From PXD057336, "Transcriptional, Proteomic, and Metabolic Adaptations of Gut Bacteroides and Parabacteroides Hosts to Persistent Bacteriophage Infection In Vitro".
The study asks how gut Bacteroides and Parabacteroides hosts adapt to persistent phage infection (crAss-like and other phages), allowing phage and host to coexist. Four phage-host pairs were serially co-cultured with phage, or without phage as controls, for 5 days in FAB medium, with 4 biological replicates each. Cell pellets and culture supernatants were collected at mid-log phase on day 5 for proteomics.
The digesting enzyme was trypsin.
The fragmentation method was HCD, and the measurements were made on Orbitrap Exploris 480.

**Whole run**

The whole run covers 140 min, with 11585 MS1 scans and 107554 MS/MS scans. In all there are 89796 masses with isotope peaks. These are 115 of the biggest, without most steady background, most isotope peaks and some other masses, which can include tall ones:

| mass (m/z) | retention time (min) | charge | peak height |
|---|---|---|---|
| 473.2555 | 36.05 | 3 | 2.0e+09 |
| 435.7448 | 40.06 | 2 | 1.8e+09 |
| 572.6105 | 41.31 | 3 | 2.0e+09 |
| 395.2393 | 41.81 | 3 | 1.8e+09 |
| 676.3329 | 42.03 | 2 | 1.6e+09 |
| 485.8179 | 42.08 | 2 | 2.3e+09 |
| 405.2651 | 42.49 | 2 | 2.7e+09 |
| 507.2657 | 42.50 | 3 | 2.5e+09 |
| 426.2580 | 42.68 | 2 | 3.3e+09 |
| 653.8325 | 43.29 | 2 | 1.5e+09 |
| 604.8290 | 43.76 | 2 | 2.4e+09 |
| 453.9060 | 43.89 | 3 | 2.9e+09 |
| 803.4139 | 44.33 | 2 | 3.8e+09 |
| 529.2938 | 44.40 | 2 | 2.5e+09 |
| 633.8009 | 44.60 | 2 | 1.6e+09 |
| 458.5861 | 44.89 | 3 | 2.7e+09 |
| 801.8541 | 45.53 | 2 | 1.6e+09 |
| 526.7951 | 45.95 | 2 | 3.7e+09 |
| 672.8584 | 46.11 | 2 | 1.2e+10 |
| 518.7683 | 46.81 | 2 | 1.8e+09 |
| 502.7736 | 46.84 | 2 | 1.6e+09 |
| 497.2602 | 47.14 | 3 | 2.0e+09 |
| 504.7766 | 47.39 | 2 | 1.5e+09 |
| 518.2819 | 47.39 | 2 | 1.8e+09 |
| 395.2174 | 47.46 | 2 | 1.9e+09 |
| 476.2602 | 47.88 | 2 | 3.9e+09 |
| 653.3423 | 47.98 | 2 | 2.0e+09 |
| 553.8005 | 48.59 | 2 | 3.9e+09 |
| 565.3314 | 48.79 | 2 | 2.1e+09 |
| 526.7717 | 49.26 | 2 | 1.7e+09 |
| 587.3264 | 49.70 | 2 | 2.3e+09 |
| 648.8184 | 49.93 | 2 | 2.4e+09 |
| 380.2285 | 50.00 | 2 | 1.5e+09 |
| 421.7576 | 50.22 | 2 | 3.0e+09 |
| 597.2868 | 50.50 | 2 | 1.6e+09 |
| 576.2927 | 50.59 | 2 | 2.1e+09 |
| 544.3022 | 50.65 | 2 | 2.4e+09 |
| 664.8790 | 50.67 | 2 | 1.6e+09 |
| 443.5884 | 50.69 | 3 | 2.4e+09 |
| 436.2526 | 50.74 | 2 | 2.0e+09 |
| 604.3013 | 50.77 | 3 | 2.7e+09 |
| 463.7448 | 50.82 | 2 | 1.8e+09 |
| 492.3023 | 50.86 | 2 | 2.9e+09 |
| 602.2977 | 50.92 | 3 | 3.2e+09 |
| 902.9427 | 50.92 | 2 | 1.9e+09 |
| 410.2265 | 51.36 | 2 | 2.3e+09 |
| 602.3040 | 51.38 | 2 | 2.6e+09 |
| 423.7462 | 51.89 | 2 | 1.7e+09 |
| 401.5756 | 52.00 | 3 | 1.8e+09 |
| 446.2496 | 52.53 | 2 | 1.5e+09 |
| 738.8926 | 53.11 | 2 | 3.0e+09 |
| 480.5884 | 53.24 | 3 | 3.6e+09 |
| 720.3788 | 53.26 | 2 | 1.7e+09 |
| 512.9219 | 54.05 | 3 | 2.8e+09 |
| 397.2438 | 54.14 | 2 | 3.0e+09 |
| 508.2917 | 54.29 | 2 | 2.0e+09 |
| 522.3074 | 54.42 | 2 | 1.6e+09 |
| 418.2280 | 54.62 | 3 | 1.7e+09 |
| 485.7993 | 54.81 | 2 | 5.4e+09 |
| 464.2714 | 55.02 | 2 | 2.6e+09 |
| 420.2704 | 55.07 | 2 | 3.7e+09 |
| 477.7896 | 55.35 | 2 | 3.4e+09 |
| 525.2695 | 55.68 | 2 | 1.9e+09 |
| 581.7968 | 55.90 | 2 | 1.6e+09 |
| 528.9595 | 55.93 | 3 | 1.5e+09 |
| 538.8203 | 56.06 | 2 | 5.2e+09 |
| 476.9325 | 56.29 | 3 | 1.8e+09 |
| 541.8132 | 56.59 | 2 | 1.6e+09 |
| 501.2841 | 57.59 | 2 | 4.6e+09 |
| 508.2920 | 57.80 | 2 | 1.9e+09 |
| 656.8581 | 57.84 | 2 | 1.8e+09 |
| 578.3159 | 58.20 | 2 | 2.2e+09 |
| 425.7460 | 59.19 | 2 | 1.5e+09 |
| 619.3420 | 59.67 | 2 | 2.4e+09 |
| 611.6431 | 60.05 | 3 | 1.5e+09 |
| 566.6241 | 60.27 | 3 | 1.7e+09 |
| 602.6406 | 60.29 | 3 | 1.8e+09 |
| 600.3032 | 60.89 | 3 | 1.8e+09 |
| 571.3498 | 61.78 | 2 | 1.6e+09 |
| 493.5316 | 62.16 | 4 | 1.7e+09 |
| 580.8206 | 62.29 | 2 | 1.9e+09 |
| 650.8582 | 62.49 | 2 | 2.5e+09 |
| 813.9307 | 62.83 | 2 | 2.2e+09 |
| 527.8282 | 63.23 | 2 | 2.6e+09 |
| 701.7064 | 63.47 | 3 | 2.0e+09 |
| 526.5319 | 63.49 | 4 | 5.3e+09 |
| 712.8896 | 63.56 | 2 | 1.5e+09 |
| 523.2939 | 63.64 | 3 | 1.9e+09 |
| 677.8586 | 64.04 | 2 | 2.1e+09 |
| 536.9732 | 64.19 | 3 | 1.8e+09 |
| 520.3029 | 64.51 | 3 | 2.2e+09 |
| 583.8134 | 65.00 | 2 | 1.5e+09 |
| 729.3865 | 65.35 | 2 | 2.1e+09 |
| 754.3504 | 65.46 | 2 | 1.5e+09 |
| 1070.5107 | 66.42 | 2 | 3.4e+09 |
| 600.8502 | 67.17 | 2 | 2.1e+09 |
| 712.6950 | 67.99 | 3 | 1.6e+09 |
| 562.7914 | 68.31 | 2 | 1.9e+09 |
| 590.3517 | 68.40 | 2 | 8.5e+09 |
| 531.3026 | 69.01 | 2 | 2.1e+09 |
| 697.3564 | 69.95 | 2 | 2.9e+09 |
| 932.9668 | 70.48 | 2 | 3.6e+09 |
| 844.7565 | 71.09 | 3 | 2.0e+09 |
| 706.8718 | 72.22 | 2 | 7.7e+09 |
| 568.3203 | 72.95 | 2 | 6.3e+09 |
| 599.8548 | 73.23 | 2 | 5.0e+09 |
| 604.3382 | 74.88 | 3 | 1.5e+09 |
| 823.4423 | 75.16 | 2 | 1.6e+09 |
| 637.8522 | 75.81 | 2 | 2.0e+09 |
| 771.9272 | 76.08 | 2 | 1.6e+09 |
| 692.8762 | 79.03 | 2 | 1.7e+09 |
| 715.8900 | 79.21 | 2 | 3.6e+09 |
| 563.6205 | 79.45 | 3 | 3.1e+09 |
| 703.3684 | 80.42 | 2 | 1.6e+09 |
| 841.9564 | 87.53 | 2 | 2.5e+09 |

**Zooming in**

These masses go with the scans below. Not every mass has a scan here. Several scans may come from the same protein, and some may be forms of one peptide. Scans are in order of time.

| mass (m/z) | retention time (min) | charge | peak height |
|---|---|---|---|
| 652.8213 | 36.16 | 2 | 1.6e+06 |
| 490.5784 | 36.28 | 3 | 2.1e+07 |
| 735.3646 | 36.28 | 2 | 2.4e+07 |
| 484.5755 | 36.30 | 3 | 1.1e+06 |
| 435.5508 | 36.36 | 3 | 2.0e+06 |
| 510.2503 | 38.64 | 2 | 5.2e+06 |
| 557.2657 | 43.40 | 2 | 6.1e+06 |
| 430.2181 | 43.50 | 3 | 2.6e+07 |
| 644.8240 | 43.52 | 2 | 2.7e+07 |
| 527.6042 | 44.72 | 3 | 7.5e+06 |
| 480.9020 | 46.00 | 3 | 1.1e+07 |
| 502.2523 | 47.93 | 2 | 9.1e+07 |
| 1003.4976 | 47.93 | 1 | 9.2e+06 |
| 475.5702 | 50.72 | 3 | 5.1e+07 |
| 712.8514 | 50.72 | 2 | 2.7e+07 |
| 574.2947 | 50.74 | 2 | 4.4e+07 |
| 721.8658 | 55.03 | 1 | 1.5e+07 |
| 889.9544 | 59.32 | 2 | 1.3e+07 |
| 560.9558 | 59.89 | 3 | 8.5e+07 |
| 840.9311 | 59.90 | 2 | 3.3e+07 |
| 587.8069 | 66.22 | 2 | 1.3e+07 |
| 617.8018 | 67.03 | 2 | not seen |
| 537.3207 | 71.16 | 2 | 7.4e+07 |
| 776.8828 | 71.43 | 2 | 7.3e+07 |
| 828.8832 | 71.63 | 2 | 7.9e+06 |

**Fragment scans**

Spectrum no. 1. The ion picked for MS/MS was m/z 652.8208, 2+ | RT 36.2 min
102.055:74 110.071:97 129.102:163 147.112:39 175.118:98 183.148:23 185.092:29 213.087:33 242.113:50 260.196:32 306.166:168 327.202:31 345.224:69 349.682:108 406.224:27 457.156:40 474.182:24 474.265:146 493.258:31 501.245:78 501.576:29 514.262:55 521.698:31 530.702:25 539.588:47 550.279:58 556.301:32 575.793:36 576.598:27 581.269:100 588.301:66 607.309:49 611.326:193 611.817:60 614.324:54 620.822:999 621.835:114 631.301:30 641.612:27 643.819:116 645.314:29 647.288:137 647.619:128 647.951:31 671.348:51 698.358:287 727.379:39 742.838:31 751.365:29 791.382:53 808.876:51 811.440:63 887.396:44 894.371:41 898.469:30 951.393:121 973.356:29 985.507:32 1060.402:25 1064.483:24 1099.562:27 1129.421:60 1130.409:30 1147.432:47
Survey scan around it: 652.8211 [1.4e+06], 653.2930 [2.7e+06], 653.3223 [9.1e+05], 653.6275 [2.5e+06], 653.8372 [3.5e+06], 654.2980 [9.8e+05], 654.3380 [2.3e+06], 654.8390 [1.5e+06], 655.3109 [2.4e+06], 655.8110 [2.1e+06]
Peptide candidates:
- ERLDVGGM[+15.9949]GQAR: 0.90
Fragment assignments: [(102.055, "a1"), (175.118, "y1"), (501.245, "y10-H2O^2+"), (514.262, "b4"), (556.301, "y11-CH4SO^2+"), (588.301, "y11^2+"), (620.822, "precursor-CH4SO^2+"), (643.819, "precursor-H2O^2+"), (727.379, "b7"), (791.382, "y8")]

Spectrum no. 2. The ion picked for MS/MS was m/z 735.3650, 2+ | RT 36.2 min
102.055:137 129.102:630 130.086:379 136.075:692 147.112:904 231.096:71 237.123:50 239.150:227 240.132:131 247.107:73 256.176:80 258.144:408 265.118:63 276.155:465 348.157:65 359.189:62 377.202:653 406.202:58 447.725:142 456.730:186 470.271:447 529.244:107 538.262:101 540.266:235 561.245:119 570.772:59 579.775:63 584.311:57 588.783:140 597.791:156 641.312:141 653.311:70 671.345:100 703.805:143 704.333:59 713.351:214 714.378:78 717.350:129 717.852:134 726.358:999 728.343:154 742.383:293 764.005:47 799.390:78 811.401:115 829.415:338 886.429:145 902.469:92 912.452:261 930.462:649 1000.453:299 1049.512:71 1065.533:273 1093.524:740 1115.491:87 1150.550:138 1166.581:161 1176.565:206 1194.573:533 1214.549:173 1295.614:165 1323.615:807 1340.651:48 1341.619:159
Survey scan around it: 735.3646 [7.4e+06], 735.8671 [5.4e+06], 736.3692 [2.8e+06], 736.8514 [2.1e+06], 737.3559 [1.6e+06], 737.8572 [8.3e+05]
Peptide candidates:
- VRVDNSASTYTEK: 0.99
Fragment assignments: [(102.055, "immonium E"), (129.102, "y1-H2O"), (130.086, "y1-NH3"), (136.075, "immonium Y"), (147.112, "y1"), (231.096, "int. TE"), (237.123, "int. TY-CO"), (239.150, "b2-NH3"), (247.107, "int. TY-H2O"), (256.176, "b2"), (258.144, "y2-H2O"), (265.118, "int. TY"), (276.155, "y2"), (359.189, "y3-H2O"), (377.202, "y3"), (406.202, "b8-H2O^2+"), (456.730, "b9-H2O^2+"), (470.271, "b4"), (538.262, "b10-H2O^2+"), (540.266, "y4"), (584.311, "b5"), (588.783, "b11-H2O^2+"), (597.791, "b11^2+"), (641.312, "y5"), (653.311, "b12-H2O^2+"), (671.345, "b6"), (726.358, "precursor-H2O^2+"), (728.343, "y6"), (742.383, "b7"), (811.401, "b8-H2O"), (829.415, "b8"), (902.469, "a9"), (912.452, "b9-H2O"), (930.462, "b9"), (1000.453, "y9"), (1065.533, "a10"), (1093.524, "b10"), (1115.491, "y10"), (1166.581, "a11"), (1176.565, "b11-H2O"), (1194.573, "b11"), (1214.549, "y11"), (1295.614, "a12"), (1323.615, "b12")]

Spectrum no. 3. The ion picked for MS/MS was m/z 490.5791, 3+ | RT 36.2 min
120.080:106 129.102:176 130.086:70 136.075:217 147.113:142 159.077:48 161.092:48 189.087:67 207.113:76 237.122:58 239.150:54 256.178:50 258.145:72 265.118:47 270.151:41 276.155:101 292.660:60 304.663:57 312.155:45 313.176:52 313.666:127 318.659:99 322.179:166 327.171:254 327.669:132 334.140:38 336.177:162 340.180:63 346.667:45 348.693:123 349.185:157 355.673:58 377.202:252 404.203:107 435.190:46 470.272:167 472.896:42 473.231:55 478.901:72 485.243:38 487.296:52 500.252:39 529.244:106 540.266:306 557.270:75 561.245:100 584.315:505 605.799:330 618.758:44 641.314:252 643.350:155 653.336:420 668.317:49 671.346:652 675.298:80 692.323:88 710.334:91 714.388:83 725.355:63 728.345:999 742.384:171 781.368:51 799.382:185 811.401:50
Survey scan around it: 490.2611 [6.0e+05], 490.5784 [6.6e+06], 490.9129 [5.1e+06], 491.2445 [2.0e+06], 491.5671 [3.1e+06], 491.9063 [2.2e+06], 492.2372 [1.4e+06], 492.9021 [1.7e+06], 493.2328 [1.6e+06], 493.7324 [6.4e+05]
The same neutral mass as scan 2, in a different charge state and at about the same time. The peaks in common include scan 2's b6, b7, y1, y2, y3, y4, y5 and y6.
Peptide candidates:
- VRVDNSASTYTEK: 0.99
Fragment assignments: [(120.080, "b2-NH3^2+"), (129.102, "y1-H2O"), (130.086, "y1-NH3"), (136.075, "immonium Y"), (147.113, "y1"), (159.077, "int. SA"), (161.092, "int. ST-CO"), (189.087, "int. ST"), (237.122, "int. TY-CO"), (239.150, "b2-NH3"), (256.178, "b2"), (258.145, "y2-H2O"), (265.118, "int. TY"), (276.155, "y2"), (292.660, "b5^2+"), (312.155, "y5-H2O^2+"), (327.171, "b6-H2O^2+"), (336.177, "b6^2+"), (355.673, "y6-H2O^2+"), (377.202, "y3"), (470.272, "b4"), (485.243, "int. RVDN"), (540.266, "y4"), (584.315, "b5"), (641.314, "y5"), (643.350, "a6"), (653.336, "b6-H2O"), (671.346, "b6"), (710.334, "y6-H2O"), (714.388, "a7"), (725.355, "b7-NH3"), (728.345, "y6"), (742.384, "b7"), (781.368, "y7-H2O"), (799.382, "y7"), (811.401, "b8-H2O")]

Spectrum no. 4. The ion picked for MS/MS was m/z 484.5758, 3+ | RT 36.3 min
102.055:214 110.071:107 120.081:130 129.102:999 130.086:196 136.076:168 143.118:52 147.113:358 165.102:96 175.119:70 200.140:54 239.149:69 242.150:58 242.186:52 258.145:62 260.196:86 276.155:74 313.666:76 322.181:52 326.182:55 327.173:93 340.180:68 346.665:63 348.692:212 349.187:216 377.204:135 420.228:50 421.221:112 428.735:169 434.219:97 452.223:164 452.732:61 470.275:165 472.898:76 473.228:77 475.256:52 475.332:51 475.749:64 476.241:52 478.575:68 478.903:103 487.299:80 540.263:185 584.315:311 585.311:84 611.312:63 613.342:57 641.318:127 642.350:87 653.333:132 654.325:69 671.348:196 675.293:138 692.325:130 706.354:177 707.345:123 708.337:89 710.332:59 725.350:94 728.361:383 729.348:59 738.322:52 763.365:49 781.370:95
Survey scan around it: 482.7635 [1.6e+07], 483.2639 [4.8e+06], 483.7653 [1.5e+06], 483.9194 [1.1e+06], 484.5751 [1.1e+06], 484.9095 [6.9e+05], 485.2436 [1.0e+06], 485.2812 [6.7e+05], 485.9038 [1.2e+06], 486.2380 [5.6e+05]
Peptide candidates: no confident match

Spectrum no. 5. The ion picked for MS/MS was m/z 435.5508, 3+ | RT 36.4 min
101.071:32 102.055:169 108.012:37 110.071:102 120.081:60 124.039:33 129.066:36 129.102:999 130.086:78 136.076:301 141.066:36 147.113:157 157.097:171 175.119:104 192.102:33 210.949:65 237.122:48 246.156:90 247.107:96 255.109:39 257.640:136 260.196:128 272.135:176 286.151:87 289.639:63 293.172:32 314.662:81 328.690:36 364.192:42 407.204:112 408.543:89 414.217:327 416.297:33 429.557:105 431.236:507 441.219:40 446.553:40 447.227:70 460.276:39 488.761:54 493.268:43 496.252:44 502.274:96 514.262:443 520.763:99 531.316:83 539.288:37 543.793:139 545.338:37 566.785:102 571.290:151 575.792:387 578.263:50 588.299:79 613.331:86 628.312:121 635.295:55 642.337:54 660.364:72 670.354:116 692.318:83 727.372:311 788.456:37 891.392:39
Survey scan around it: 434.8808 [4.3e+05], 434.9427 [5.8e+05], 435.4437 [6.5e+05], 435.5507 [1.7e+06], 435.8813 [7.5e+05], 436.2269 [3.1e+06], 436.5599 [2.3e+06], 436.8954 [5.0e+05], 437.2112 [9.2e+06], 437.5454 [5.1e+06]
The same neutral mass as scan 1, at another charge and at about the same time. The peaks in common include scan 1's b4, b7, y1 and y11^2+.
Peptide candidates:
- ERLDVGGM[+15.9949]GQAR: 0.99
Fragment assignments: [(101.071, "immonium Q"), (102.055, "a1"), (175.119, "y1"), (246.156, "y2"), (257.640, "b4^2+"), (286.151, "b2"), (289.639, "y5^2+"), (364.192, "b7^2+"), (414.217, "y4-NH3"), (431.236, "y4"), (496.252, "b4-H2O"), (514.262, "b4"), (571.290, "y6-CH4SO"), (578.263, "y5"), (588.299, "y11^2+"), (613.331, "b5"), (628.312, "y7-CH4SO"), (635.295, "y6"), (670.354, "b6"), (692.318, "y7"), (727.372, "b7")]

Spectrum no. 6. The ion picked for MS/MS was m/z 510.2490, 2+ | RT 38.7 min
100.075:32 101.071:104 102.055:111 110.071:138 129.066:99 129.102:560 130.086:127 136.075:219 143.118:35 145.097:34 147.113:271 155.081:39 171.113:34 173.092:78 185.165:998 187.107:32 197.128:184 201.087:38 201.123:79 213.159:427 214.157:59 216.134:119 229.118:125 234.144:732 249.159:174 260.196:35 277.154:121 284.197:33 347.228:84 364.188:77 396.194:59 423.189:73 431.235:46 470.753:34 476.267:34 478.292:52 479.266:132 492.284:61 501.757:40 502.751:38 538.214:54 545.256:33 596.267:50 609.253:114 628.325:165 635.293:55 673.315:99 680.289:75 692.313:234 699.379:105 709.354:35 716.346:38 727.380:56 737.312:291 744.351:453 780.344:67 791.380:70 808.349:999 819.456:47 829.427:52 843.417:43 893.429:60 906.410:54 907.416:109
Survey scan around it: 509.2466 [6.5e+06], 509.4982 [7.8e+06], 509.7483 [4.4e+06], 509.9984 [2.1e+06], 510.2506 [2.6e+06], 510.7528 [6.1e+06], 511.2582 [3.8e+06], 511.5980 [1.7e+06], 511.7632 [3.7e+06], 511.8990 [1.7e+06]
Against scan 5, this peptide measures about 285.15 Da lighter. The peaks in common include scan 5's y4, y6 and y7. Moved by the same mass: that scan's b4 to 229.118 (b2 here).
Peptide candidates:
- LDVGGM[+15.9949]GQAR: 0.90
Fragment assignments: [(101.071, "immonium Q"), (201.123, "a2"), (229.118, "b2"), (396.194, "y8^2+"), (431.235, "y4"), (635.293, "y6"), (692.313, "y7"), (727.380, "y8-CH4SO"), (791.380, "y8"), (906.410, "y9")]
Further peaks fit a co-eluting peptide: LVAGAADM[+15.9949]EK, 2+, precursor 510.75. Ions: y1 147.113, b2 213.159, b3 284.197, y3 423.189, y4 538.214, y5 609.253, y6 680.289, y7 737.312, y8 808.349, y9 907.416

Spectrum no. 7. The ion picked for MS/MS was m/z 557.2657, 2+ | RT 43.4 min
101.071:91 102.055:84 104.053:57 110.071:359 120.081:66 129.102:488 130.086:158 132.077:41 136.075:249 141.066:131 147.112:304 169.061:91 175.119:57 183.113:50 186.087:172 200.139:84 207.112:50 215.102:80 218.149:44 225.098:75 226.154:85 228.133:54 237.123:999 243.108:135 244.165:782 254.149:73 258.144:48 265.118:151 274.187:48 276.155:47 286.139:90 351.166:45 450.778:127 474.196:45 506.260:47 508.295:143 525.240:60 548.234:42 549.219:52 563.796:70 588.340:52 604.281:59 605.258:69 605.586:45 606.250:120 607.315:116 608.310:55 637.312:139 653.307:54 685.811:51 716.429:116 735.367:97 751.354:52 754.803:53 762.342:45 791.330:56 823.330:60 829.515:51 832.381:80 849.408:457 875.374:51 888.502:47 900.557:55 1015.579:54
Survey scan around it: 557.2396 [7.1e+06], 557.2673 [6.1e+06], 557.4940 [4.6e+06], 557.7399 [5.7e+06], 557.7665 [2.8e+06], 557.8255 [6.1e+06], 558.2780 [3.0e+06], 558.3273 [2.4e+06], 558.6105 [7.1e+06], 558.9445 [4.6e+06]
Peptide candidates:
- TYNQTFDPK: 0.99
Fragment assignments: [(101.071, "immonium Q"), (120.081, "immonium F"), (129.102, "y1-H2O"), (130.086, "y1-NH3"), (136.075, "immonium Y"), (147.112, "y1"), (226.154, "y2-H2O"), (237.123, "a2"), (243.108, "int. NQ"), (244.165, "y2"), (265.118, "b2"), (351.166, "a3"), (506.260, "y4"), (735.367, "y6"), (832.381, "y7-NH3"), (849.408, "y7")]
Further peaks fit a co-eluting peptide: VDALKQAIEK, 2+, precursor 557.83. Ions: b2 215.102, y2 276.155, b3 286.139, y6 716.429, y7 829.515, y9 1015.579

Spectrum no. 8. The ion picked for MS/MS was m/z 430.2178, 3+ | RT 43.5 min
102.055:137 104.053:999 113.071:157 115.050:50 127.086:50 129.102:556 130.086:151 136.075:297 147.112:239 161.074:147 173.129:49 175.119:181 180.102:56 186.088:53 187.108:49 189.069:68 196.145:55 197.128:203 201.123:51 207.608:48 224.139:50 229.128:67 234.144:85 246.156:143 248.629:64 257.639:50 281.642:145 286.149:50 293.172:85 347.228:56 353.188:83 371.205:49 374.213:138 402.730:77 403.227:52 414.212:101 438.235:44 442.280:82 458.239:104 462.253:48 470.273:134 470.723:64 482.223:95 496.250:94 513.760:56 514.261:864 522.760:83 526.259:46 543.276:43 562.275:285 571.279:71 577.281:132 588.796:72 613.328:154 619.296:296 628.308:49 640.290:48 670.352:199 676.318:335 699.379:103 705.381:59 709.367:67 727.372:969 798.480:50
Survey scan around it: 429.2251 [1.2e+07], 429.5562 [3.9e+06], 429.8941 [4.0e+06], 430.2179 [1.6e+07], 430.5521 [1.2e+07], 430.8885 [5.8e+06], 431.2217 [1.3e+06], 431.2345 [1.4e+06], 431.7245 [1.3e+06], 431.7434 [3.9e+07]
Against scan 1, the neutral mass is about 16.00 Da lighter. The peaks in common include scan 1's b4, b7 and y1.
Peptide candidates:
- ERLDVGGMGQAR: 0.99
Fragment assignments: [(102.055, "a1"), (104.053, "immonium M"), (115.050, "int. GG"), (161.074, "int. GM-CO"), (175.119, "y1"), (186.088, "int. GQ"), (189.069, "int. GM"), (207.608, "y4-NH3^2+"), (229.128, "y2-NH3"), (246.156, "y2"), (248.629, "b4-H2O^2+"), (281.642, "y5^2+"), (286.149, "b2"), (374.213, "y3"), (414.212, "y4-NH3"), (496.250, "b4-H2O"), (514.261, "b4"), (562.275, "y5"), (613.328, "b5"), (619.296, "y6"), (670.352, "b6"), (676.318, "y7"), (699.379, "a7"), (709.367, "b7-H2O"), (727.372, "b7")]

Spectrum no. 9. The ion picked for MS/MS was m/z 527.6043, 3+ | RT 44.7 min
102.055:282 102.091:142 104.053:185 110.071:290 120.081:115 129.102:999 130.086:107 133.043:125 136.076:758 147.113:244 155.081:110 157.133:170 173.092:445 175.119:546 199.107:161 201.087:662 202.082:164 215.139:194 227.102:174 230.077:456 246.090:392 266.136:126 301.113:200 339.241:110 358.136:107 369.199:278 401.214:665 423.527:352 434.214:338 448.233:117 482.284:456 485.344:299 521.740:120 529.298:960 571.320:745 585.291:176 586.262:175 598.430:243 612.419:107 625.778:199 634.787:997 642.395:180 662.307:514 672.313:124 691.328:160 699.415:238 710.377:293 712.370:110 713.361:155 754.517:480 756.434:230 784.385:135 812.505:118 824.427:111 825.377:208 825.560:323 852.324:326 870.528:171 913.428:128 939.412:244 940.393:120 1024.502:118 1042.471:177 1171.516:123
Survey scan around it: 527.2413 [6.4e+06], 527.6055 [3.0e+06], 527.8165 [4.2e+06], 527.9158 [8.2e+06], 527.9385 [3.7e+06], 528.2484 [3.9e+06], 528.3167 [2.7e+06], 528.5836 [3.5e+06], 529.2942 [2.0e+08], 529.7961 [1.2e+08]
Peptide candidates:
- RNYPMYNLKPER: 0.99
Fragment assignments: [(102.055, "immonium E"), (104.053, "immonium M"), (136.076, "immonium Y"), (175.119, "y1"), (266.136, "b4^2+"), (339.241, "int. LKP"), (401.214, "y3"), (434.214, "b3"), (642.395, "y5"), (662.307, "b5"), (756.434, "y6"), (825.377, "b6"), (939.412, "b7")]
Further peaks fit a co-eluting peptide: NDAGVLPLKK, 2+, precursor 527.82. Ions: y1 147.113, b2 230.077, b3 301.113, b4 358.136, y4 485.344, y5 598.430, y7 754.517, y8 825.560

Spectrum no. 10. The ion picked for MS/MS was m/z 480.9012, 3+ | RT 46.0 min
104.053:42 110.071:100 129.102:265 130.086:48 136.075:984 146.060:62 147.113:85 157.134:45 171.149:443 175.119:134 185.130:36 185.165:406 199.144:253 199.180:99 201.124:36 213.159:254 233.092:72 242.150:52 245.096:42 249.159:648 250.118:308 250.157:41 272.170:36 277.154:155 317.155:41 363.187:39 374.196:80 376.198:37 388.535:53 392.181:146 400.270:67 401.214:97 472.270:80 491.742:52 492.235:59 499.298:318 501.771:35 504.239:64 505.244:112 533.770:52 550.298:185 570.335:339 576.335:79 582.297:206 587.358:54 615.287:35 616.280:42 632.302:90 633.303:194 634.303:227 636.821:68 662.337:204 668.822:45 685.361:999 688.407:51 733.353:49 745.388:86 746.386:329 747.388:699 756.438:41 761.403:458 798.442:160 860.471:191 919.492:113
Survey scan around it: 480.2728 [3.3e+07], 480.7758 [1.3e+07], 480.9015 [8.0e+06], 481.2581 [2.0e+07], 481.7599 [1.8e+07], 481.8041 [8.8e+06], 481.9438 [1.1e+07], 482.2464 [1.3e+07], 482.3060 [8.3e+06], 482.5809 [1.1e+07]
Against scan 9, the neutral mass is about 140.11 Da lighter. Recurring here: scan 9's y1, y3 and y6.
Peptide candidates:
- NYPM[+15.9949]YNLKPER: 0.99
Fragment assignments: [(104.053, "immonium M"), (136.075, "immonium Y"), (175.119, "y1"), (250.118, "a2"), (388.535, "y9^3+"), (401.214, "y3"), (501.771, "y8-CH4SO^2+"), (533.770, "y8^2+"), (550.298, "y9-CH4SO^2+"), (582.297, "y9^2+"), (756.438, "y6"), (919.492, "y7")]
Further peaks fit a co-eluting peptide: YLDAPVQR, 2+, precursor 481.26. Ions: b2 277.154, b3 392.181, y4 499.298, y5 570.335, y6 685.361, y7 798.442

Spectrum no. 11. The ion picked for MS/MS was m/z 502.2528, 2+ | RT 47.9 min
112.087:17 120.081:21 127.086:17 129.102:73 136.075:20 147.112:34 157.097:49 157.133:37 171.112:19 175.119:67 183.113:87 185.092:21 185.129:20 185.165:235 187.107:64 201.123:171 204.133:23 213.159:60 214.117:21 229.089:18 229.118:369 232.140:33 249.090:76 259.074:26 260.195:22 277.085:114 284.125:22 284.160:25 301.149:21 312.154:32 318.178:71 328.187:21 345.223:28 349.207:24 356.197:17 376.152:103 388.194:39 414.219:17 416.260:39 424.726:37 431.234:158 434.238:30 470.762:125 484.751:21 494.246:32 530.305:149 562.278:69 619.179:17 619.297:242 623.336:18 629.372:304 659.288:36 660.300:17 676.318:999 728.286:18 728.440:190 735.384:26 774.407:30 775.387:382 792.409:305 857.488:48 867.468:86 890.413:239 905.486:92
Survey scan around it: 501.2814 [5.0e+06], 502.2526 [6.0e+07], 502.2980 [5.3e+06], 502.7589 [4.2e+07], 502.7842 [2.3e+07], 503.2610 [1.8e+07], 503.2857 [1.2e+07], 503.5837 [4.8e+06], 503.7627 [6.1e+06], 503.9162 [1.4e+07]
Relative to scan 6, the neutral mass is about 15.99 Da lighter. Shared peaks include scan 6's b2 and y4. Shifted by that mass, divided by the ion's charge: scan 6's y6 to 619.297, y7 to 676.318, y8 to 775.387, y8^2+ to 388.194, y9 to 890.413.
Peptide candidates:
- LDVGGMGQAR: 0.99
Fragment assignments: [(112.087, "immonium R-NH3"), (129.102, "int. VG-CO"), (157.097, "int. VG"), (175.119, "y1"), (201.123, "a2"), (214.117, "int. VGG"), (229.118, "b2"), (328.187, "b3"), (388.194, "y8^2+"), (431.234, "y4"), (562.278, "y5"), (619.297, "y6"), (659.288, "y7-NH3"), (676.318, "y7"), (775.387, "y8"), (890.413, "y9")]
Further peaks fit a co-eluting peptide: M[+15.9949]EVVNALGR, 2+, precursor 502.76. Ions: y2 232.140, b2 277.085, y3 345.223, b3 376.152, y4 416.260, y5 530.305, y6 629.372, b6 660.300, y7 728.440, y8 857.488

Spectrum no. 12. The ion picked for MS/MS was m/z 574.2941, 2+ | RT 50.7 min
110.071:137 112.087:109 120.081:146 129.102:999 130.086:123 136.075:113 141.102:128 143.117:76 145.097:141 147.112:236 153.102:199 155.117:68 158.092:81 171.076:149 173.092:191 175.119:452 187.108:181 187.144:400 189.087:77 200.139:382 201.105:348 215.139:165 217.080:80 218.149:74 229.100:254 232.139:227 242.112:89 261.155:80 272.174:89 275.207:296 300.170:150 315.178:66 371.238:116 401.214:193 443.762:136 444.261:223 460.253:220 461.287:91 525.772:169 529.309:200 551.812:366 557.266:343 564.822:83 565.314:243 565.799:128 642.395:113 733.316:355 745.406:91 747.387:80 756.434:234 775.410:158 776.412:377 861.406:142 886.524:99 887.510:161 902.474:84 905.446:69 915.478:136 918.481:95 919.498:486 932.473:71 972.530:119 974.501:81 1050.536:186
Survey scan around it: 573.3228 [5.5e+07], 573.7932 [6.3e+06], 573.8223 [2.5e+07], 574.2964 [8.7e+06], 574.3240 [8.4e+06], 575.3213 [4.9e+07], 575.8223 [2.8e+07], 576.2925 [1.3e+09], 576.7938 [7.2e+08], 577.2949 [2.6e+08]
Relative to scan 9, the neutral mass is about 433.22 Da lighter. Shared peaks include that scan's y1, y3, y5 and y6.
Peptide candidates:
- PMYNLKPER: 0.90
Fragment assignments: [(112.087, "immonium R-NH3"), (136.075, "immonium Y"), (158.092, "y1-NH3"), (175.119, "y1"), (201.105, "a2"), (229.100, "b2"), (401.214, "y3"), (460.253, "y7^2+"), (525.772, "y8^2+"), (529.309, "y4"), (642.395, "y5"), (747.387, "b6"), (756.434, "y6"), (902.474, "y7-NH3"), (919.498, "y7"), (1050.536, "y8")]

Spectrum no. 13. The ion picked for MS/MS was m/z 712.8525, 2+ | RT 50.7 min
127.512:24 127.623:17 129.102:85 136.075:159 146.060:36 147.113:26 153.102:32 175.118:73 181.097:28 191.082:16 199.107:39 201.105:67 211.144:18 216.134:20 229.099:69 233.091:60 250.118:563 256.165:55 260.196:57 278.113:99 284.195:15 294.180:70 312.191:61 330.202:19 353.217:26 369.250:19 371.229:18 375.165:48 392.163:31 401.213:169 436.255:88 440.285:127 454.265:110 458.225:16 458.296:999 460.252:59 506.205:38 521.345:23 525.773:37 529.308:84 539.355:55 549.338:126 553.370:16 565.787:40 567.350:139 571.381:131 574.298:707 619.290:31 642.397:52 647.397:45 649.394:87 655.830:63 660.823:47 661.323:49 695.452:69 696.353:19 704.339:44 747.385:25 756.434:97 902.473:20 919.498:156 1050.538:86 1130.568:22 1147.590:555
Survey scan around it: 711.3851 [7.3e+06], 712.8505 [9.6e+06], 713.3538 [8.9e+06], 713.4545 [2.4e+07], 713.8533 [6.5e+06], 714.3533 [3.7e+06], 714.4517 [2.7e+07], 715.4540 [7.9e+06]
Compared with scan 10, this peptide measures about 15.99 Da lighter. The peaks in common include that scan's y1, y3, y6 and y7. Shifted by that mass, divided by the ion's charge: scan 10's y8^2+ to 525.773, y9^2+ to 574.298.
Peptide candidates:
- NYPMYNLKPER: 0.99
Fragment assignments: [(136.075, "immonium Y"), (175.118, "y1"), (201.105, "int. PM-CO"), (229.099, "int. PM"), (250.118, "a2"), (278.113, "b2"), (375.165, "b3"), (392.163, "int. YPM"), (401.213, "y3"), (460.252, "y7^2+"), (506.205, "b4"), (525.773, "y8^2+"), (529.308, "y4"), (565.787, "y9-NH3^2+"), (574.298, "y9^2+"), (619.290, "int. PMYNL"), (642.397, "y5"), (655.830, "y10^2+"), (704.339, "precursor-NH3^2+"), (747.385, "int. PMYNLK"), (756.434, "y6"), (902.473, "y7-NH3"), (919.498, "y7"), (1050.538, "y8"), (1130.568, "y9-NH3"), (1147.590, "y9")]

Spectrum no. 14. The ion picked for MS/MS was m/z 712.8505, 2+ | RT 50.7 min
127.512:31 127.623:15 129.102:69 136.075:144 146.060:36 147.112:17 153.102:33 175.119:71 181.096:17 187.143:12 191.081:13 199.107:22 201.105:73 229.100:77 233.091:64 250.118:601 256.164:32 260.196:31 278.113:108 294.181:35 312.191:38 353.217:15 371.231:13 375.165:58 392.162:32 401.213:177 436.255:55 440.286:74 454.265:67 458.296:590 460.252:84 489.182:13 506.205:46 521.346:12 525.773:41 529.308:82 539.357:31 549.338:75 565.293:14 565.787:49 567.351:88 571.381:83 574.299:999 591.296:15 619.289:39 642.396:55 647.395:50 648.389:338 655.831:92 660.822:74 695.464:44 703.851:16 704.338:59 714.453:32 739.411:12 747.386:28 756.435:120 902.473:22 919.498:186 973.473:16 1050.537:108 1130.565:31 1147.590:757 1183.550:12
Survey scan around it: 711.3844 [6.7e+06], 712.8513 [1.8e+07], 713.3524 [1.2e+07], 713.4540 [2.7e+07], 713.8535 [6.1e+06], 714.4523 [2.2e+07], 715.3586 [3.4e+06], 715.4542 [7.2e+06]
Same precursor as scan 13 and at about the same time. Shared peaks include that scan's y6, y7, y7^2+, y8, y8^2+, y9, y9^2+ and y10^2+.
Peptide candidates:
- NYPMYNLKPER: 0.99
Fragment assignments: [(136.075, "immonium Y"), (175.119, "y1"), (201.105, "int. PM-CO"), (229.100, "int. PM"), (250.118, "a2"), (278.113, "b2"), (375.165, "b3"), (392.162, "int. YPM"), (401.213, "y3"), (460.252, "y7^2+"), (489.182, "b4-NH3"), (506.205, "b4"), (525.773, "y8^2+"), (529.308, "y4"), (565.293, "y9-H2O^2+"), (565.787, "y9-NH3^2+"), (574.299, "y9^2+"), (619.289, "int. PMYNL"), (642.396, "y5"), (655.831, "y10^2+"), (703.851, "precursor-H2O^2+"), (704.338, "precursor-NH3^2+"), (739.411, "y6-NH3"), (747.386, "int. PMYNLK"), (756.435, "y6"), (902.473, "y7-NH3"), (919.498, "y7"), (1050.537, "y8"), (1130.565, "y9-NH3"), (1147.590, "y9")]

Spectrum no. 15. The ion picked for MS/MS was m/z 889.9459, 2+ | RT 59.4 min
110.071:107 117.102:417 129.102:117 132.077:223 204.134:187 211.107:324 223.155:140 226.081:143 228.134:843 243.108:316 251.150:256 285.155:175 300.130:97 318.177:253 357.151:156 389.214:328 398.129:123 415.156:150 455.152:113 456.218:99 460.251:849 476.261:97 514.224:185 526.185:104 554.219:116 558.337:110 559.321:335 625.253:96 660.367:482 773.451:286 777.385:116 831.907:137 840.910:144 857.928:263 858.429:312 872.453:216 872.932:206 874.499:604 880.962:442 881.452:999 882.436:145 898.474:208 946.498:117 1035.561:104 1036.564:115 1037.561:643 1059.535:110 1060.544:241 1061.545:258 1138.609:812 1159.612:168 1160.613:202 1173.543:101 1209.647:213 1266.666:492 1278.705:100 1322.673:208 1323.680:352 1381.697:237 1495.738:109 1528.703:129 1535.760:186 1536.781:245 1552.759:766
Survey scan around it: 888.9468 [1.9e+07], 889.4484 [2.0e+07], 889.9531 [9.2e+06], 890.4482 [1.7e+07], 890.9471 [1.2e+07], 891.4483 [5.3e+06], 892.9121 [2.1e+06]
Peptide candidates:
- NQGGVYVN[+0.9840]GTDLVNAQK as its M+1 isotope: 0.85
- another sequence or form: 0.15
Fragment assignments: [(129.102, "y1-H2O"), (226.081, "b2-NH3"), (243.108, "b2"), (300.130, "b3"), (357.151, "b4"), (456.218, "b5"), (460.251, "y4"), (559.321, "y5"), (1060.544, "y10"), (1061.545, "y10 iso1"), (1159.612, "y11"), (1160.613, "y11 iso1"), (1322.673, "y12"), (1323.680, "y12 iso1"), (1535.760, "y15")]

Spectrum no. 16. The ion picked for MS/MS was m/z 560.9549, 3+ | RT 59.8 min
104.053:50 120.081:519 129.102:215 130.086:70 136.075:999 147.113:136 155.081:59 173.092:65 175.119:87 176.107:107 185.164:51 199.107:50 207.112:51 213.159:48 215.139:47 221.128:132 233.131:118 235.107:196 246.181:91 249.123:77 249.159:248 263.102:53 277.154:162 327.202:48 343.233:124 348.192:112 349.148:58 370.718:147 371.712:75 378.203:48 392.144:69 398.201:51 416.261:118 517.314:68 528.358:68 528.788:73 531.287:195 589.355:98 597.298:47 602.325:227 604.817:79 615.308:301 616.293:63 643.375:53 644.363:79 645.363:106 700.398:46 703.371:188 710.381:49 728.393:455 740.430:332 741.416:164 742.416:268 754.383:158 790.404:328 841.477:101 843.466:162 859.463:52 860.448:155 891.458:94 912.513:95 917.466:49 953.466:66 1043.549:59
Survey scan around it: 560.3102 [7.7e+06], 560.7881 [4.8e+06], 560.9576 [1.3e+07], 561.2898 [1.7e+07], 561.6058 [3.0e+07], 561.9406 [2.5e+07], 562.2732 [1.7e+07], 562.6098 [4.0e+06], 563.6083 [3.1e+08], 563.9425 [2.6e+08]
Peptide candidates:
- KGGSLGDLYSTADLQR: 0.99
Fragment assignments: [(136.075, "immonium Y"), (175.119, "y1"), (416.261, "y3"), (531.287, "y4"), (597.298, "b7-H2O"), (602.325, "y5"), (615.308, "b7"), (700.398, "a8"), (703.371, "y6"), (710.381, "b8-H2O"), (728.393, "b8"), (790.404, "y7"), (891.458, "b9"), (953.466, "y8")]
Further peaks fit a co-eluting peptide: FTDFEMATPDGKPVK, 3+, precursor 561.61. Ions: y1 147.113, y2 246.181, b2 249.123, y3 343.233, y6 643.375, y7 740.430, y8 841.477, y9 912.513, y10 1043.549

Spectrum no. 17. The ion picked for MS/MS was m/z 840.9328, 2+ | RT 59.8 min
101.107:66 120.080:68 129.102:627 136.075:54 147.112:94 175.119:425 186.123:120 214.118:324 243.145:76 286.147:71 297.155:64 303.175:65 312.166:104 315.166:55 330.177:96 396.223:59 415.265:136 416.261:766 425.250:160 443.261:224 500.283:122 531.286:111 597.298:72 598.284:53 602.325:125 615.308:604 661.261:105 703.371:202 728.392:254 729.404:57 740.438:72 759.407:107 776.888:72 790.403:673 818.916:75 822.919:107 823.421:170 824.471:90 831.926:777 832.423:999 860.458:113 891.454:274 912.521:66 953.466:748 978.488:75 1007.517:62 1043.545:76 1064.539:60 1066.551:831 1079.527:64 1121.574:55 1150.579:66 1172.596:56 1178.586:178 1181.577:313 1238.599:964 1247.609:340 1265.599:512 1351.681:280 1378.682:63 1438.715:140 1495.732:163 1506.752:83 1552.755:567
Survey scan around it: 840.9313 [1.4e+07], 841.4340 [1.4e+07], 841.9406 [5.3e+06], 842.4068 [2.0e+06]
Same neutral mass as scan 16, in a different charge state and at about the same time. Shared peaks include scan 16's b9, y1, y3, y4, y5, y6, y7 and y8.
Peptide candidates:
- KGGSLGDLYSTADLQR: 0.99
Fragment assignments: [(101.107, "a1"), (136.075, "immonium Y"), (175.119, "y1"), (186.123, "b2"), (243.145, "b3"), (286.147, "y2-NH3"), (303.175, "y2"), (312.166, "b4-H2O"), (315.166, "int. GGSL"), (330.177, "b4"), (415.265, "a5"), (416.261, "y3"), (425.250, "b5-H2O"), (443.261, "b5"), (500.283, "b6"), (531.286, "y4"), (597.298, "b7-H2O"), (598.284, "b7-NH3"), (602.325, "y5"), (615.308, "b7"), (703.371, "y6"), (728.392, "b8"), (776.888, "y15^2+"), (790.403, "y7"), (831.926, "precursor-H2O^2+"), (832.423, "precursor-NH3^2+"), (891.454, "b9"), (953.466, "y8"), (978.488, "b10"), (1066.551, "y9"), (1079.527, "b11"), (1150.579, "b12"), (1181.577, "y10"), (1238.599, "y11"), (1265.599, "b13"), (1351.681, "y12"), (1378.682, "b14"), (1438.715, "y13"), (1495.732, "y14"), (1506.752, "b15"), (1552.755, "y15")]

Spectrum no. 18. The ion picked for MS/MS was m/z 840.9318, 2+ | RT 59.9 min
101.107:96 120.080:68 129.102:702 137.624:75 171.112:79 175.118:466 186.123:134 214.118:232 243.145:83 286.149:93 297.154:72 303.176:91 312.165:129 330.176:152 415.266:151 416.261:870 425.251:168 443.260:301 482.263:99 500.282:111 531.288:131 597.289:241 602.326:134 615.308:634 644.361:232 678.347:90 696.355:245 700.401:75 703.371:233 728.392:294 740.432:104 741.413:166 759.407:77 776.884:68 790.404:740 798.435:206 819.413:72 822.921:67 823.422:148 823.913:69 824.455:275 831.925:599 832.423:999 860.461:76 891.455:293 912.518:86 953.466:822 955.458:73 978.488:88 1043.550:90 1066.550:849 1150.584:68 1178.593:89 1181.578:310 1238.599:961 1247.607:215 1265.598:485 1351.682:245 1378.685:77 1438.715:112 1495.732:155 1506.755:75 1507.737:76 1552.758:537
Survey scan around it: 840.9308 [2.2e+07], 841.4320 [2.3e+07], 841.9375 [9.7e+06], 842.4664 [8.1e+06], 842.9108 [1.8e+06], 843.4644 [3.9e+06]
Same precursor as scan 17 and at about the same time. Shared peaks include that scan's y9, y10, y11, y12, y13, y14, y15 and y15^2+.
Peptide candidates:
- KGGSLGDLYSTADLQR: 0.99
Fragment assignments: [(101.107, "a1"), (171.112, "int. LG"), (175.118, "y1"), (186.123, "b2"), (243.145, "b3"), (286.149, "y2-NH3"), (303.176, "y2"), (312.165, "b4-H2O"), (330.176, "b4"), (415.266, "a5"), (416.261, "y3"), (425.251, "b5-H2O"), (443.260, "b5"), (500.282, "b6"), (531.288, "y4"), (602.326, "y5"), (615.308, "b7"), (700.401, "a8"), (703.371, "y6"), (728.392, "b8"), (776.884, "y15^2+"), (790.404, "y7"), (831.925, "precursor-H2O^2+"), (832.423, "precursor-NH3^2+"), (891.455, "b9"), (953.466, "y8"), (978.488, "b10"), (1066.550, "y9"), (1181.578, "y10"), (1238.599, "y11"), (1265.598, "b13"), (1351.682, "y12"), (1378.685, "b14"), (1438.715, "y13"), (1495.732, "y14"), (1552.758, "y15")]

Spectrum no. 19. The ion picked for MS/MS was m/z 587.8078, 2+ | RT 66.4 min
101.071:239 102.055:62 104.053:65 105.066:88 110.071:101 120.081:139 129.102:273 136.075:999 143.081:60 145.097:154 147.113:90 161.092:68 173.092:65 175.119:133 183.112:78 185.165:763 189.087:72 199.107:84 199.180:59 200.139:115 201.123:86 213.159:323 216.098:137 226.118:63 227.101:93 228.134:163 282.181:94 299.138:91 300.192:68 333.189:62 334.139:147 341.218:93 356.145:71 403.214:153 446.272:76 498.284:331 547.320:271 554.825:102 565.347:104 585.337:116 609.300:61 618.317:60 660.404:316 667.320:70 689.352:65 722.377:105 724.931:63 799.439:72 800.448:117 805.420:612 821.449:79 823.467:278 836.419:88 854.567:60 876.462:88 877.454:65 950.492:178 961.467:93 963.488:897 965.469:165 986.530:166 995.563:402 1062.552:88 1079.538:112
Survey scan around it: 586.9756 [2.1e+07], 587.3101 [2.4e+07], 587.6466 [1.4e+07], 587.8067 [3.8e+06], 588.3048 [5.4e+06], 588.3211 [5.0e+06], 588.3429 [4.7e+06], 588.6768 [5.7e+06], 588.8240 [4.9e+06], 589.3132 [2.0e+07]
Peptide candidates:
- STYYLTLTGR: 0.95
Fragment assignments: [(136.075, "immonium Y"), (161.092, "a2"), (175.119, "y1"), (189.087, "b2"), (333.189, "y3"), (334.139, "b3-H2O"), (446.272, "y4"), (547.320, "y5"), (660.404, "y6"), (823.467, "y7"), (986.530, "y8")]
Further peaks fit a co-eluting peptide: IVSAPSEGLFR, 2+, precursor 588.32. Ions: b2 213.159, b3 300.192, y7 805.420, y8 876.462, y9 963.488, y10 1062.552

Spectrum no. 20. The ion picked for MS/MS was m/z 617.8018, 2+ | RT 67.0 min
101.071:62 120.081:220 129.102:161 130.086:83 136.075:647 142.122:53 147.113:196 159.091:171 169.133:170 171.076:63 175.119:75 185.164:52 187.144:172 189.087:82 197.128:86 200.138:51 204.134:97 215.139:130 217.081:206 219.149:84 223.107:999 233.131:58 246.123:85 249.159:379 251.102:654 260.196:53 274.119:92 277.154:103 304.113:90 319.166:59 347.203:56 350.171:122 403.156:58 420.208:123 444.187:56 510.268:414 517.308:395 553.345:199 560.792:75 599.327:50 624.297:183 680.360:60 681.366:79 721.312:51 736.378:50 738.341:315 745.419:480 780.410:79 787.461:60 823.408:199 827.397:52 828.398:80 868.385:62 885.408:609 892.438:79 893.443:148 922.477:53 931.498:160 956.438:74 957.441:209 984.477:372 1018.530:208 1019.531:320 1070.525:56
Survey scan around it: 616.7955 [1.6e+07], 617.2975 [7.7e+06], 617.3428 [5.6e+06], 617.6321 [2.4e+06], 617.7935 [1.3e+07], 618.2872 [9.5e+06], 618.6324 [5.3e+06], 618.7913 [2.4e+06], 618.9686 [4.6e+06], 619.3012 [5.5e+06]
Peptide candidates:
- TDSWEVGLTAR: 0.90
Fragment assignments: [(159.091, "immonium W"), (175.119, "y1"), (189.087, "a2"), (217.081, "b2"), (304.113, "b3"), (347.203, "y3"), (517.308, "y5"), (745.419, "y7"), (931.498, "y8"), (1018.530, "y9")]

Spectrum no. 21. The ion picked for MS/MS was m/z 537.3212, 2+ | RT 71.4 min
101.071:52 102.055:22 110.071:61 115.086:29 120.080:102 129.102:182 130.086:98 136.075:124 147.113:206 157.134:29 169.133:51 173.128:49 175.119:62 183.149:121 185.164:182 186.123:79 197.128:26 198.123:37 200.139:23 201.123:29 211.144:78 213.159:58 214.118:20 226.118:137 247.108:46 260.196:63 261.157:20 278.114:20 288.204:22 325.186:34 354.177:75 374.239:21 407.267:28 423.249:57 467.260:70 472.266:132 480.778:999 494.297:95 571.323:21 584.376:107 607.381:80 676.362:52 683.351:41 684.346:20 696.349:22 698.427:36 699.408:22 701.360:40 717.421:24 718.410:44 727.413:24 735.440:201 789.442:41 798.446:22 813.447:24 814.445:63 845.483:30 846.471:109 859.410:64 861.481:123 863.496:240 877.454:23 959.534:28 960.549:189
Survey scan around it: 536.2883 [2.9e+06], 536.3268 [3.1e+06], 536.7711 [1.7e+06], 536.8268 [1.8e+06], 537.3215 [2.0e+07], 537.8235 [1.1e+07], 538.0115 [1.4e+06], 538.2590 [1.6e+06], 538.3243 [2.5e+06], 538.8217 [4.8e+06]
Peptide candidates:
- LPQQISFLK: 0.99
Fragment assignments: [(101.071, "immonium Q"), (120.080, "immonium F"), (129.102, "y1-H2O"), (130.086, "y1-NH3"), (147.113, "y1"), (173.128, "int. IS-CO"), (183.149, "a2"), (198.123, "int. PQ-CO"), (201.123, "int. IS"), (211.144, "b2"), (226.118, "int. PQ"), (260.196, "y2"), (261.157, "int. FL"), (354.177, "int. PQQ"), (407.267, "y3"), (423.249, "y7-H2O^2+"), (467.260, "b4"), (472.266, "y8-NH3^2+"), (480.778, "y8^2+"), (494.297, "y4"), (607.381, "y5"), (701.360, "int. PQQISF"), (717.421, "y6-H2O"), (718.410, "y6-NH3"), (735.440, "y6"), (814.445, "b7"), (845.483, "y7-H2O"), (846.471, "y7-NH3"), (863.496, "y7"), (960.549, "y8")]

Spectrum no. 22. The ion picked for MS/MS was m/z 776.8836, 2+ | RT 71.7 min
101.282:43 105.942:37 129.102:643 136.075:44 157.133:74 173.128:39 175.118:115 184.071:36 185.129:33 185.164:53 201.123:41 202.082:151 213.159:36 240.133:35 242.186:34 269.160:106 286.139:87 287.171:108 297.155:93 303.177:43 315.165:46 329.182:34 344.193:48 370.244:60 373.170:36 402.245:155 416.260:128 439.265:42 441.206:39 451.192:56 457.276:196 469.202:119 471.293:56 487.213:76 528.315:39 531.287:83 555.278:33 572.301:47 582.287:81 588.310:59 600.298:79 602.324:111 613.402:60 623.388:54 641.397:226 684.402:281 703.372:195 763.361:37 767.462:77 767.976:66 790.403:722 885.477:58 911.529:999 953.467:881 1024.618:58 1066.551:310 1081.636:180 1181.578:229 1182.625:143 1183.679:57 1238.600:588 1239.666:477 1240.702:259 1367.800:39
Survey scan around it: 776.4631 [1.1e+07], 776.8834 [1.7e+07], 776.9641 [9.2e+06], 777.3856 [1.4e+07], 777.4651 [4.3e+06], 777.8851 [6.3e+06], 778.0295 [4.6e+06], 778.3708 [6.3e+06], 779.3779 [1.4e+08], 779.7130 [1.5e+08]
Against scan 16, this peptide measures about 128.09 Da lighter. The peaks in common include that scan's y1, y3, y4, y5, y6, y7 and y8. Moved by the same mass: scan 16's b7 to 487.213 (b6 here), b8 to 600.298 (b7 here), b9 to 763.361 (b8 here).
Peptide candidates:
- GGSLGDLYSTADLQR: 0.99
Fragment assignments: [(136.075, "immonium Y"), (173.128, "int. SL-CO"), (175.118, "y1"), (184.071, "b3-H2O"), (201.123, "int. SL"), (202.082, "b3"), (286.139, "int. LGD"), (287.171, "a4"), (297.155, "b4-H2O"), (303.177, "y2"), (315.165, "b4"), (373.170, "int. SLGD"), (416.260, "y3"), (469.202, "b6-H2O"), (487.213, "b6"), (531.287, "y4"), (572.301, "a7"), (582.287, "b7-H2O"), (600.298, "b7"), (602.324, "y5"), (703.372, "y6"), (763.361, "b8"), (790.403, "y7"), (953.467, "y8"), (1066.551, "y9"), (1181.578, "y10"), (1238.600, "y11")]
Further peaks fit a co-eluting peptide: ALKGTGIPLIADGGLR, 2+, precursor 776.46. Ions: b2 185.129, b4 370.244, y4 402.245, b5 471.293, b6 528.315, y6 588.310, b7 641.397, y9 911.529, y10 1024.618, y11 1081.636, y14 1367.800

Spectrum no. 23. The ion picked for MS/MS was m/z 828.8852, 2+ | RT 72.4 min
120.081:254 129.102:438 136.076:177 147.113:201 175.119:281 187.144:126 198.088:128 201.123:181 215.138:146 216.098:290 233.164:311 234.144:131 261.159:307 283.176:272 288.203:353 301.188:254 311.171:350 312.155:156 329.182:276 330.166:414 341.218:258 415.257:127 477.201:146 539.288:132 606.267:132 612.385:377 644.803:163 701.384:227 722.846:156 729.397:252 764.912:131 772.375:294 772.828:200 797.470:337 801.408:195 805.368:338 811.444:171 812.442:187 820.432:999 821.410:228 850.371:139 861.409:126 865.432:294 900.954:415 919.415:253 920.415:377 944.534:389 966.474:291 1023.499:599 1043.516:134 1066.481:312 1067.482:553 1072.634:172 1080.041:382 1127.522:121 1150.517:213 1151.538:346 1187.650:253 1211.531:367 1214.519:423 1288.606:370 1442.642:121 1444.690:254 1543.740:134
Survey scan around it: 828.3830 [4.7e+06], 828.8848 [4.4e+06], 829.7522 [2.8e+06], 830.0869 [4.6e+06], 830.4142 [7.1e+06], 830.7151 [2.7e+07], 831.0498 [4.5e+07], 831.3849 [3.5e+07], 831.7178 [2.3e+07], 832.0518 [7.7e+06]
Peptide candidates:
- ITDIM[+15.9949]FNGTDEDLR as its M+1 isotope: 0.90
Fragment assignments: [(120.081, "immonium F"), (175.119, "y1"), (187.144, "a2"), (215.138, "b2"), (288.203, "y2"), (312.155, "b3-H2O"), (330.166, "b3"), (805.368, "y7"), (919.415, "y8"), (920.415, "y8 iso1"), (1066.481, "y9"), (1067.482, "y9 iso1")]
Further peaks fit a co-eluting peptide: AGSIINMASVVGVHGNAGQANYAASK, 3+, precursor 829.75. Ions: y1 147.113, b3 216.098, y2 234.144, b4 329.182, y12 1151.538, y13 1288.606, y15 1444.690

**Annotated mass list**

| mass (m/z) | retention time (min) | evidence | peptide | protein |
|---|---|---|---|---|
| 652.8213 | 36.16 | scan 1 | ERLDVGGM[+15.9949]GQAR | SusC/RagA family TonB-linked outer membrane protein (A0A3E4L0X7) |
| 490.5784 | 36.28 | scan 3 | VRVDNSASTYTEK | SusC/RagA family TonB-linked outer membrane protein (A0A3E4L0X7) |
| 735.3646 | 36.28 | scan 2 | VRVDNSASTYTEK | SusC/RagA family TonB-linked outer membrane protein (A0A3E4L0X7) |
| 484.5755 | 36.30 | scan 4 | not assigned | - |
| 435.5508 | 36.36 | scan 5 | ERLDVGGM[+15.9949]GQAR | SusC/RagA family TonB-linked outer membrane protein (A0A3E4L0X7) |
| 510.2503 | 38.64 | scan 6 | LDVGGM[+15.9949]GQAR | SusC/RagA family TonB-linked outer membrane protein (A0A3E4L0X7) |
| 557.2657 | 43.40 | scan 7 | TYNQTFDPK | SusC/RagA family TonB-linked outer membrane protein (A0A3E4L0X7) |
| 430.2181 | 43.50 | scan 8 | ERLDVGGMGQAR | SusC/RagA family TonB-linked outer membrane protein (A0A3E4L0X7) |
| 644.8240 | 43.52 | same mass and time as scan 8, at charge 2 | ERLDVGGMGQAR | SusC/RagA family TonB-linked outer membrane protein (A0A3E4L0X7) |
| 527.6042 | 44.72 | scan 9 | RNYPMYNLKPER | SusC/RagA family TonB-linked outer membrane protein (A0A3E4L0X7) |
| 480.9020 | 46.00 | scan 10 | NYPM[+15.9949]YNLKPER | SusC/RagA family TonB-linked outer membrane protein (A0A3E4L0X7) |
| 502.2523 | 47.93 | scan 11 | LDVGGMGQAR | SusC/RagA family TonB-linked outer membrane protein (A0A3E4L0X7) |
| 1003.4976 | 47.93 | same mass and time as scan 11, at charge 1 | LDVGGMGQAR | SusC/RagA family TonB-linked outer membrane protein (A0A3E4L0X7) |
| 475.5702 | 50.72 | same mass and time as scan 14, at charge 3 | NYPMYNLKPER | SusC/RagA family TonB-linked outer membrane protein (A0A3E4L0X7) |
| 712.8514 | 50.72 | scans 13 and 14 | NYPMYNLKPER | SusC/RagA family TonB-linked outer membrane protein (A0A3E4L0X7) |
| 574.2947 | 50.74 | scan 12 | PMYNLKPER | SusC/RagA family TonB-linked outer membrane protein (A0A3E4L0X7) |
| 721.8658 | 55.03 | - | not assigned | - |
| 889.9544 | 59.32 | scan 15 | NQGGVYVN[+0.9840]GTDLVNAQK as its M+1 isotope | SusC/RagA family TonB-linked outer membrane protein (A0A3E4L0X7) |
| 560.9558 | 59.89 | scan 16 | KGGSLGDLYSTADLQR | SusC/RagA family TonB-linked outer membrane protein (A0A3E4L0X7) |
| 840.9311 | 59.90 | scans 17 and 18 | KGGSLGDLYSTADLQR | SusC/RagA family TonB-linked outer membrane protein (A0A3E4L0X7) |
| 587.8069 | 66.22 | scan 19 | STYYLTLTGR | SusC/RagA family TonB-linked outer membrane protein (A0A3E4L0X7) |
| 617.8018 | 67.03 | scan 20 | TDSWEVGLTAR | SusC/RagA family TonB-linked outer membrane protein (A0A3E4L0X7) |
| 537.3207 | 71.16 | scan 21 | LPQQISFLK | SusC/RagA family TonB-linked outer membrane protein (A0A3E4L0X7) |
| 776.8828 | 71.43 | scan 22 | GGSLGDLYSTADLQR | SusC/RagA family TonB-linked outer membrane protein (A0A3E4L0X7) |
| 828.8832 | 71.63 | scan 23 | ITDIM[+15.9949]FNGTDEDLR as its M+1 isotope | Malonyl CoA-acyl carrier protein transacylase (A0A139KN53) |

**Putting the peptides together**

- Scans 1, 2, 3, 5, 6, 7, 8, 9, 10, 11, 12, 13, 14, 15, 16, 17, 18, 19, 20, 21 and 22: 13 peptides of SusC/RagA family TonB-linked outer membrane protein (DWZ32_19145, A0A3E4L0X7, Bacteroides intestinalis). These scans cover residues 567-579, 690-699, 733-741, 775-797, 813-821, 890-901, 906-921 and 1002-1018 of its 1114 residues.